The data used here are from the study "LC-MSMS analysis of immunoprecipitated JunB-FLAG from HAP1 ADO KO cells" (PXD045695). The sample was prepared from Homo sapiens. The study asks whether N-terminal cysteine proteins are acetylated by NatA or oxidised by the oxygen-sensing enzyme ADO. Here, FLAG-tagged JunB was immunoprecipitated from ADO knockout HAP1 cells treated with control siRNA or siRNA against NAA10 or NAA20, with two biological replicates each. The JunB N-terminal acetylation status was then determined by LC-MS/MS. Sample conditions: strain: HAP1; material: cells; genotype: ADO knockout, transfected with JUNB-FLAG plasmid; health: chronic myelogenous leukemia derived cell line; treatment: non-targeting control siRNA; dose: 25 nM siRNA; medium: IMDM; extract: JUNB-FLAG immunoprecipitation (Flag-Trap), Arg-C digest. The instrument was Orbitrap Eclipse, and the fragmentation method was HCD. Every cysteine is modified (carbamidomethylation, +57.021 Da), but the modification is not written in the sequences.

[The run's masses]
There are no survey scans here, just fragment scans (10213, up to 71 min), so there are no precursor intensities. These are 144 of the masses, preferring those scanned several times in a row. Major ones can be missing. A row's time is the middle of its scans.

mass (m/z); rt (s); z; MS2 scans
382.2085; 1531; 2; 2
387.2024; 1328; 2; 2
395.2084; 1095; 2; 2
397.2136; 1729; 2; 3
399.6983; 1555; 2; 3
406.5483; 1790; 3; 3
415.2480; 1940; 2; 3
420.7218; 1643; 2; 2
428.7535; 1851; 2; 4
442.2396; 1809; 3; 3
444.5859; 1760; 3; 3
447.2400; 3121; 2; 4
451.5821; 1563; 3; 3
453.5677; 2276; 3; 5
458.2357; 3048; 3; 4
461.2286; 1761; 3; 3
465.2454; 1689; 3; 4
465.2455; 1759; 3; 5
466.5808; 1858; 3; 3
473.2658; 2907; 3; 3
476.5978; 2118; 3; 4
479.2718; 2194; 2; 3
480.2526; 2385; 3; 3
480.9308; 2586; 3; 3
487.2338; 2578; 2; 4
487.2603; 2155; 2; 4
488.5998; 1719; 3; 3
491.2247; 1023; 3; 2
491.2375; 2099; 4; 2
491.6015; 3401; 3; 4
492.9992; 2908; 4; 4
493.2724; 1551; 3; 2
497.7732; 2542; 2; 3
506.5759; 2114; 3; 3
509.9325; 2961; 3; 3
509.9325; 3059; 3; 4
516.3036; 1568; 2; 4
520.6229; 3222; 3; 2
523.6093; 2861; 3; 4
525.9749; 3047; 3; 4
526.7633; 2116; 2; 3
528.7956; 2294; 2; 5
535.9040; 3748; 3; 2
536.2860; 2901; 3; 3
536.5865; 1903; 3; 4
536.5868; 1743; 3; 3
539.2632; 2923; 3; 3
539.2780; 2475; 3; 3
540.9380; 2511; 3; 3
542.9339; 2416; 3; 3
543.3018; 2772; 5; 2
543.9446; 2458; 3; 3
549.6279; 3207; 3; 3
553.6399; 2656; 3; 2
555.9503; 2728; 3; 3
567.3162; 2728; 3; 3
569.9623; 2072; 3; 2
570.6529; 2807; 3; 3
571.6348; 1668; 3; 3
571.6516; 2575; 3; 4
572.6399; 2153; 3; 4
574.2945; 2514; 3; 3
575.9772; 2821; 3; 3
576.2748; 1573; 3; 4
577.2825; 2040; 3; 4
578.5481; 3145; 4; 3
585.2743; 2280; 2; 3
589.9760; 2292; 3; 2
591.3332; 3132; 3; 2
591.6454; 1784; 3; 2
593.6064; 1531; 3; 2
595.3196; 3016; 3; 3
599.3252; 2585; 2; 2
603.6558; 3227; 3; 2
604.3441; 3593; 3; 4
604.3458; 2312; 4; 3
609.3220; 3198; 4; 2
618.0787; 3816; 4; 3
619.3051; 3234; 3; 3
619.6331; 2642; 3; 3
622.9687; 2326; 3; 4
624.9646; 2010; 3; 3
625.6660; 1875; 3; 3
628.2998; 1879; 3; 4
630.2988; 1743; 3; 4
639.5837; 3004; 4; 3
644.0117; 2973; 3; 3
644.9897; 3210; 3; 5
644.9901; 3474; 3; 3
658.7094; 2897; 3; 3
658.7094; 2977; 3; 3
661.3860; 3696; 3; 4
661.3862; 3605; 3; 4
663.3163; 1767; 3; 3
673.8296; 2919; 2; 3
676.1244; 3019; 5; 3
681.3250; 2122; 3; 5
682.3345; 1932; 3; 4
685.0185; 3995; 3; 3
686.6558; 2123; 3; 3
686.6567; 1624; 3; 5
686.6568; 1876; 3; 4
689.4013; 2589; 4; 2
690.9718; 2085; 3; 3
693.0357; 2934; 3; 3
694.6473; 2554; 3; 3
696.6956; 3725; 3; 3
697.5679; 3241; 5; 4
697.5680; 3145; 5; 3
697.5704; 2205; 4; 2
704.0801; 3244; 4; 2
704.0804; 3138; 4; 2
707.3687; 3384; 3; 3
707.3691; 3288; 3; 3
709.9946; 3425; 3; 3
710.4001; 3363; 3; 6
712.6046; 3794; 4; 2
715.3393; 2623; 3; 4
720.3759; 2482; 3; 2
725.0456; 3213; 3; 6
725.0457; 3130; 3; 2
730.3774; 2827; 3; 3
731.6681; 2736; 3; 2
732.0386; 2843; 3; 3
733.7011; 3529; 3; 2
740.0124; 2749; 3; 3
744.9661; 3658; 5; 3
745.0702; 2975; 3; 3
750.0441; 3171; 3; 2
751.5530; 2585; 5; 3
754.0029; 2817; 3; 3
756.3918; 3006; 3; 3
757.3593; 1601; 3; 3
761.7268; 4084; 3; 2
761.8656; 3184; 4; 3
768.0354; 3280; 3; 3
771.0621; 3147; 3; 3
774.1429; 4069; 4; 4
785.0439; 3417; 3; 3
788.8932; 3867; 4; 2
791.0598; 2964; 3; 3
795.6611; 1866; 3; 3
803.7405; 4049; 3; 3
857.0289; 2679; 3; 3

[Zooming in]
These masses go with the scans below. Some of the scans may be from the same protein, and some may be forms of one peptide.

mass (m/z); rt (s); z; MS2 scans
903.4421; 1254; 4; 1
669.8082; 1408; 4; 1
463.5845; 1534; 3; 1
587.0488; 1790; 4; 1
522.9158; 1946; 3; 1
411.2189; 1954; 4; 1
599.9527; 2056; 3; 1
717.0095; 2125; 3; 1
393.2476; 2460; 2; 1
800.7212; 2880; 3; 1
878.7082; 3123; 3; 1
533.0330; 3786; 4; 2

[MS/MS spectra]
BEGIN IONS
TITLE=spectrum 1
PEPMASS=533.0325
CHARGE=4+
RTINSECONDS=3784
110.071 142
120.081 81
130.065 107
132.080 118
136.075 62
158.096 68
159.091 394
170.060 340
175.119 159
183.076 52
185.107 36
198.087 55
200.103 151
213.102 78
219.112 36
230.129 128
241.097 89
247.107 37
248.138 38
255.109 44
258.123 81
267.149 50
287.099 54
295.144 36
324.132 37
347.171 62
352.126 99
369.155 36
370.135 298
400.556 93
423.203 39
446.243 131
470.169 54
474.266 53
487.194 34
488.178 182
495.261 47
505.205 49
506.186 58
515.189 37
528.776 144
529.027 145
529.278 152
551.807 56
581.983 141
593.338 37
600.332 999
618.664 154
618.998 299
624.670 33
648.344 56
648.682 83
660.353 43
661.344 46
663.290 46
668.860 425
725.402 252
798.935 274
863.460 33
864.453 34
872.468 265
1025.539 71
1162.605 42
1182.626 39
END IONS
Interpreted peaks: 175.119 is y1; 474.266 is y4; 495.261 is y8^2+; 551.807 is y9^2+; 600.332 is y10^2+; 400.556 is y10^3+; 668.860 is y11^2+; 446.243 is y11^3+; 725.402 is y12^2+; 798.935 is y13^2+; 872.468 is y14^2+; 581.983 is y14^3+; 624.670 is y15^3+; 648.344 is y16^3+; 258.123 is b2; 1182.626 is y10-NH3; 660.353 is y11-NH3^2+; 863.460 is y14-H2O^2+; 369.155 is b3-NH3; 663.290 is b5-NH3; 230.129 is a2; 528.776 is precursor-NH3^4+; 200.103 is int(AQ); 267.149 is int(FF-CO); 295.144 is int(FF); 347.171 is int(AQF); 423.203 is int(QFF); 110.071 is imm. H; 120.081 is imm. F; 159.091 is imm. W; 529.027 is precursor-NH3^4+ isotope; 529.278 is precursor-NH3^4+ 2nd isotope; 648.682 is y16^3+ isotope
Best match: WAQFFIHPLMIRDAIDR (0.99)

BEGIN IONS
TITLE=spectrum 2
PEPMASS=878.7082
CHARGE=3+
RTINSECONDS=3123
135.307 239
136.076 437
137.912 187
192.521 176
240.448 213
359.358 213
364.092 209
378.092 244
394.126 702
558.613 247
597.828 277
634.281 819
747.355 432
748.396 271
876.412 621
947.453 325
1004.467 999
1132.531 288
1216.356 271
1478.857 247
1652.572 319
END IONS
Interpreted peaks: 634.281 is y5; 747.355 is y6; 876.412 is y7; 947.453 is y8; 1004.467 is y9; 1132.531 is y10; 394.126 is b3; 136.076 is imm. Y
Best match: YDDMAACMKSVTEQGAELSNEER (0.90)

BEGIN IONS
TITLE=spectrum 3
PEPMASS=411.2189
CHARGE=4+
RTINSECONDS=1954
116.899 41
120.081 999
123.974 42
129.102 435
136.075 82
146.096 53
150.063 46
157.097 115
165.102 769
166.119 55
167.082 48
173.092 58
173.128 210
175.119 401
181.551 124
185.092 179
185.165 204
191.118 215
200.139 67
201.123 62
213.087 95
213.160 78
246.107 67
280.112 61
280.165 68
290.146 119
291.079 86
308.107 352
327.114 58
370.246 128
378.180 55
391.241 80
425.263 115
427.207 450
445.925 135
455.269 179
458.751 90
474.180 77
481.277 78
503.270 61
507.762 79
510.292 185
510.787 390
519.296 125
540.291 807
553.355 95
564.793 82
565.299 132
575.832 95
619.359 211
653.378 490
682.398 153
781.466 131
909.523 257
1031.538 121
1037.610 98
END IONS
Interpreted peaks: 175.119 is y1; 290.146 is y2; 427.207 is y3; 540.291 is y4; 653.378 is y5; 781.466 is y6; 391.241 is y6^2+; 909.523 is y8; 455.269 is y8^2+; 519.296 is y9^2+; 575.832 is y10^2+; 619.359 is y11^2+; 308.107 is b2; 510.292 is y9-H2O^2+; 510.787 is y9-NH3^2+; 474.180 is b4-H2O; 280.112 is a2; 157.097 is int(PS-CO); 167.082 is int(PS-H2O); 173.128 is int(SI-CO); 185.092 is int(PS); 200.139 is int(AK); 201.123 is int(SI); 370.246 is int(GAKI); 120.081 is imm. F
Best match: FCPSIQGAKIIHDR (0.99)

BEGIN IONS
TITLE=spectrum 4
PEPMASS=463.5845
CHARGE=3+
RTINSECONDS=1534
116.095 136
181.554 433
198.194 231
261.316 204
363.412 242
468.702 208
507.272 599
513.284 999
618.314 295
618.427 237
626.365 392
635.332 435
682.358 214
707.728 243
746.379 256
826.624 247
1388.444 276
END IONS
Interpreted peaks: 507.272 is y5; 635.332 is y6; 513.284 is b4; 626.365 is b5
Best match: RVQELQQGAFGR (0.90)

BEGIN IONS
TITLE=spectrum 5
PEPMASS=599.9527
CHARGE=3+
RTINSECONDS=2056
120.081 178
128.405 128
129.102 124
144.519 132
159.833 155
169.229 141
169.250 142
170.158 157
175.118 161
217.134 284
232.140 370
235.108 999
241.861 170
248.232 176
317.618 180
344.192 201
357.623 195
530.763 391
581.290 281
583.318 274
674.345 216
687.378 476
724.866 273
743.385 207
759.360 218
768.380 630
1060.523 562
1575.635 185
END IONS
Interpreted peaks: 175.118 is y1; 232.140 is y2; 1060.523 is y9; 530.763 is y9^2+; 581.290 is y10^2+; 674.345 is y12^2+; 724.866 is y13^2+; 768.380 is y14^2+; 759.360 is y14-H2O^2+; 235.108 is a2; 344.192 is int(KQS); 120.081 is imm. F
Best match: DFSTSVTPKQSLCDGR (0.90)

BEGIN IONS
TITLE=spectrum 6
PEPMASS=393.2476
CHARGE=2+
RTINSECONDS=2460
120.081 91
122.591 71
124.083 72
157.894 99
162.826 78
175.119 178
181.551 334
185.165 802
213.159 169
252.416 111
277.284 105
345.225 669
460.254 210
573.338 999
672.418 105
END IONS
Interpreted peaks: 175.119 is y1; 345.225 is y3; 460.254 is y4; 573.338 is y5; 213.159 is b2; 185.165 is a2
Best match: LVIDGLR (0.90); IVIDGLR (0.05)
These differ only by I and L, which have the same mass.

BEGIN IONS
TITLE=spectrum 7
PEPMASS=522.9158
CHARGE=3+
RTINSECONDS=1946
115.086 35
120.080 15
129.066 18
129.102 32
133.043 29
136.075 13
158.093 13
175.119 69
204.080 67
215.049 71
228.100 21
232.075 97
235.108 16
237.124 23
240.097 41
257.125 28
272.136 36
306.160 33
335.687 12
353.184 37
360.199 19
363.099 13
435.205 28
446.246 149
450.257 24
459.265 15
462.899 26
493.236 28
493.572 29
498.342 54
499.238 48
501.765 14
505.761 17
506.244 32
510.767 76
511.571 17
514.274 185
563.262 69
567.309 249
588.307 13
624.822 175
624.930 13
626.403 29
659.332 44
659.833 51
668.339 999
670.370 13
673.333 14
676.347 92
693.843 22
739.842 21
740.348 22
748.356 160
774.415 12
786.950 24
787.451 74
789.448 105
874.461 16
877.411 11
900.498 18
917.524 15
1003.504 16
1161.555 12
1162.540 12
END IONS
Interpreted peaks: 175.119 is y1; 360.199 is y3; 459.265 is y4; 588.307 is y5; 446.246 is y7^2+; 510.767 is y8^2+; 567.309 is y9^2+; 624.822 is y10^2+; 668.339 is y11^2+; 748.356 is y12^2+; 499.238 is y12^3+; 232.075 is b2; 158.093 is y1-NH3; 272.136 is y2-NH3; 874.461 is y7-NH3; 1003.504 is y8-NH3; 501.765 is y8-H2O^2+; 659.332 is y11-H2O^2+; 659.833 is y11-NH3^2+; 739.842 is y12-NH3^2+; 204.080 is a2; 363.099 is int(CSD); 120.080 is imm. F; 133.043 is imm. C(cam); 740.348 is y12-NH3^2+ isotope
Best match: ACSDLEFREVANR (0.99)

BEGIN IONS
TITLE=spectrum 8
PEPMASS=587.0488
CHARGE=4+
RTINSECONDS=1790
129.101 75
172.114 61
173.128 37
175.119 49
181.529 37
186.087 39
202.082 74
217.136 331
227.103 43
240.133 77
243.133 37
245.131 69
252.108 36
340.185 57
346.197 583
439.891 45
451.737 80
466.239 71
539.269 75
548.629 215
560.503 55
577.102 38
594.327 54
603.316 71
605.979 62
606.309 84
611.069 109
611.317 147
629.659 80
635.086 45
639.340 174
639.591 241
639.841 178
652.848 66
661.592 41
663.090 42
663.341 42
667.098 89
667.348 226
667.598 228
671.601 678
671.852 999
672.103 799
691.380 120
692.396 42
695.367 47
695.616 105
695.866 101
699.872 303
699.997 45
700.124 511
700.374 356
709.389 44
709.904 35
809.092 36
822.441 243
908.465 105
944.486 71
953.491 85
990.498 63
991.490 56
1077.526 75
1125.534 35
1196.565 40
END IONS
Interpreted peaks: 175.119 is y1; 466.239 is y3; 594.327 is y4; 691.380 is y5; 346.197 is y5^2+; 990.498 is y8; 1077.526 is y9; 539.269 is y9^2+; 603.316 is y10^2+; 652.848 is y11^2+; 709.389 is y12^2+; 822.441 is y14^2+; 548.629 is y14^3+; 908.465 is y16^2+; 605.979 is y16^3+; 629.659 is y17^3+; 240.133 is b3-H2O; 340.185 is int(PEI); 606.309 is y16^3+ isotope
Best match: GSLSNAGDPEIVKSPSDPKQYR (0.99)

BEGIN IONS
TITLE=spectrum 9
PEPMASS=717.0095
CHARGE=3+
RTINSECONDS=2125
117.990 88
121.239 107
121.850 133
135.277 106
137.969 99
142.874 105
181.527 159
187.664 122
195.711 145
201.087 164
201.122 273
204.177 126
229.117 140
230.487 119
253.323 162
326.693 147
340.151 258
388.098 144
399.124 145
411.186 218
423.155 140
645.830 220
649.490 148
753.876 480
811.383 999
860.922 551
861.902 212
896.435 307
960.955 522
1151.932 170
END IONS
Interpreted peaks: 645.830 is y11^2+; 753.876 is y13^2+; 811.383 is y14^2+; 860.922 is y15^2+; 896.435 is y16^2+; 960.955 is y17^2+; 229.117 is b2; 340.151 is b3-H2O; 411.186 is b4-H2O; 201.122 is a2; 201.087 is int(EA)
Best match: EVEAVDSEYQLARPSDANR (0.90)

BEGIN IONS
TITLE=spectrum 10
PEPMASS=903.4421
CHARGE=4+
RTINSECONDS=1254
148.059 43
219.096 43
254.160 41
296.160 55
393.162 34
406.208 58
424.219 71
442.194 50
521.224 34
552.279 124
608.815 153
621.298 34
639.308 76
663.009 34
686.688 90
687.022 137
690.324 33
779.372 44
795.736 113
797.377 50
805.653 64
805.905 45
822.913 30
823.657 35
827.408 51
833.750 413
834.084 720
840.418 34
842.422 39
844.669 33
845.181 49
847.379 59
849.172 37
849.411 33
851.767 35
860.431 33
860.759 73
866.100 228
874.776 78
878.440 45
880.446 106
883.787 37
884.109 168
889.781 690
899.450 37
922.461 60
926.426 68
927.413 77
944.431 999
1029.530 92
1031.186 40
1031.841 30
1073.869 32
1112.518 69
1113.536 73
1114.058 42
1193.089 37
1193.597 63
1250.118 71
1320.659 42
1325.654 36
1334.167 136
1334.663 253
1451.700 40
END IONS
Interpreted peaks: 148.059 is y1; 219.096 is y2; 393.162 is y4; 521.224 is y5; 847.379 is y8; 944.431 is y9; 1112.518 is y11; 254.160 is b2; 608.815 is b11^2+; 406.208 is b11^3+; 663.009 is b19^3+; 1029.530 is b20^2+; 686.688 is b20^3+; 1193.089 is b23^2+; 795.736 is b23^3+; 1250.118 is b24^2+; 833.750 is b24^3+; 866.100 is b25^3+; 1334.167 is b26^2+; 889.781 is b26^3+; 926.426 is y9-H2O; 927.413 is y9-NH3; 1325.654 is b26-NH3^2+; 296.160 is int(PPT); 424.219 is int(PPTQ); 442.194 is int(PTEN); 552.279 is int(PPTQQ); 639.308 is int(PPTQQS); 687.022 is b20^3+ isotope; 834.084 is b24^3+ isotope; 1193.597 is b23^2+ isotope; 1334.663 is b26^2+ isotope
Best match: RPRPPNAPSQDGKEAKAGEAPTENPAPPTQQSSAE (0.90)

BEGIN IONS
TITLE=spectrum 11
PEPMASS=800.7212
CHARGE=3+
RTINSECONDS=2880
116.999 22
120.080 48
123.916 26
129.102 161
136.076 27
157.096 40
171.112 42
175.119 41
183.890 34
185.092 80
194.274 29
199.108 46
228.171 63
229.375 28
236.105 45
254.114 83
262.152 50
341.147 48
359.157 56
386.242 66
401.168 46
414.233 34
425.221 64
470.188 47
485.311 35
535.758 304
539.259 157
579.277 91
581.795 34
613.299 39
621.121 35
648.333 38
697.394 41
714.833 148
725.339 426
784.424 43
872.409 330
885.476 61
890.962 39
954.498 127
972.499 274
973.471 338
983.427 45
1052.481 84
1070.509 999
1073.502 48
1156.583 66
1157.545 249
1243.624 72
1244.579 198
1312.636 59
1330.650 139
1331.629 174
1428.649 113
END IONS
Interpreted peaks: 175.119 is y1; 262.152 is y2; 425.221 is y3; 539.259 is y4; 725.339 is y5; 872.409 is y6; 973.471 is y7; 1070.509 is y8; 535.758 is y8^2+; 1157.545 is y9; 579.277 is y9^2+; 1244.579 is y10; 1428.649 is y12; 714.833 is y12^2+; 228.171 is b2; 485.311 is b5; 697.394 is b7; 784.424 is b8; 885.476 is b9; 972.499 is b10; 1156.583 is b12; 1243.624 is b13; 1330.650 is b14; 1052.481 is y8-H2O; 954.498 is b10-H2O; 613.299 is b13-H2O^2+; 1312.636 is b14-H2O; 157.096 is int(SP-CO); 171.112 is int(LG); 185.092 is int(SP); 199.108 is int(PT); 359.157 is int(SPSS); 386.242 is int(KLGS); 401.168 is int(PDST); 120.080 is imm. F; 136.076 is imm. Y
Best match: VKLGSPDSTSPSSSPTFWNYSR (0.98)

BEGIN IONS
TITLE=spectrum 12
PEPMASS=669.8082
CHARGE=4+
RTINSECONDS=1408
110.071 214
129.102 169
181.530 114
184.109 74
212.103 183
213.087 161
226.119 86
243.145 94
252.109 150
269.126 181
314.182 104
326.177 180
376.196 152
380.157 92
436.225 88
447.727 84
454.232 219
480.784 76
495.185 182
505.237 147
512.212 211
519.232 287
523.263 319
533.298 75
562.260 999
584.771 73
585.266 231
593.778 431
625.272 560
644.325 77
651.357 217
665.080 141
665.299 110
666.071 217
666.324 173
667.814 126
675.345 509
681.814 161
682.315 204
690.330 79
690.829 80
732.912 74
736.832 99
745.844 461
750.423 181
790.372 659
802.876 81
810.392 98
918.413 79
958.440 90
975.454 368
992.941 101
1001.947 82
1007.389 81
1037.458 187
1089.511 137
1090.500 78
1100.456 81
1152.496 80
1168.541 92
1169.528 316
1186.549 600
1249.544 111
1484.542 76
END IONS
Interpreted peaks: 376.196 is y3; 505.237 is y4; 562.260 is y5; 675.345 is y6; 975.454 is y9; 1186.549 is y11; 593.778 is y11^2+; 243.145 is b2; 314.182 is b3; 1037.458 is b9; 519.232 is b9^2+; 1249.544 is b11; 625.272 is b11^2+; 681.814 is b12^2+; 745.844 is b13^2+; 1168.541 is y11-H2O; 1169.528 is y11-NH3; 584.771 is y11-H2O^2+; 585.266 is y11-NH3^2+; 226.119 is b2-NH3; 736.832 is b13-H2O^2+; 992.941 is b18-NH3^2+; 184.109 is int(PN-CO); 212.103 is int(PN); 213.087 is int(PD); 269.126 is int(PNG); 454.232 is int(PDLQ); 512.212 is int(PNGQD); 682.315 is b12^2+ isotope
Best match: NKAKSTCSCPDLQPNGQDLGENSR (0.99)

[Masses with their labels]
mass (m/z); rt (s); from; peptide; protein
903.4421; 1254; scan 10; RPRPPNAPSQDGKEAKAGEAPTENPAPPTQQSSAE; YBX3
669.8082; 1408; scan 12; NKAKSTCSCPDLQPNGQDLGENSR; NRDC
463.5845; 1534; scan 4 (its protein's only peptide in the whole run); RVQELQQGAFGR; DDX54 (rests on one peptide)
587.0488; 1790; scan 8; GSLSNAGDPEIVKSPSDPKQYR; NRDC
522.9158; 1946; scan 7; ACSDLEFREVANR; SPOCK3
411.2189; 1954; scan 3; FCPSIQGAKIIHDR; FBXO30
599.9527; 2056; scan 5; DFSTSVTPKQSLCDGR; LAMA4
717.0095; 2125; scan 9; EVEAVDSEYQLARPSDANR; NRDC
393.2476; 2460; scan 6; LVIDGLR; LAMA4 (or a close relative)
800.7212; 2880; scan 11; VKLGSPDSTSPSSSPTFWNYSR; TMEM209
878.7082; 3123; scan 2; YDDMAACMKSVTEQGAELSNEER; YWHAZ
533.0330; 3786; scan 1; WAQFFIHPLMIRDAIDR; NRDC

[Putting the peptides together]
- Scans 1, 8, 9 and 12: 4 peptides of Nardilysin (NRDC, O43847). These scans cover residues 54-77, 93-114 and 290-325 of its 1151 residues.
- Scans 5 and 6: 2 peptides of Laminin subunit alpha-4 (LAMA4, Q16363). These scans cover residues 1567-1573 and 1715-1730 of its 1823 residues. 1 of the peptides could also come from a close relative.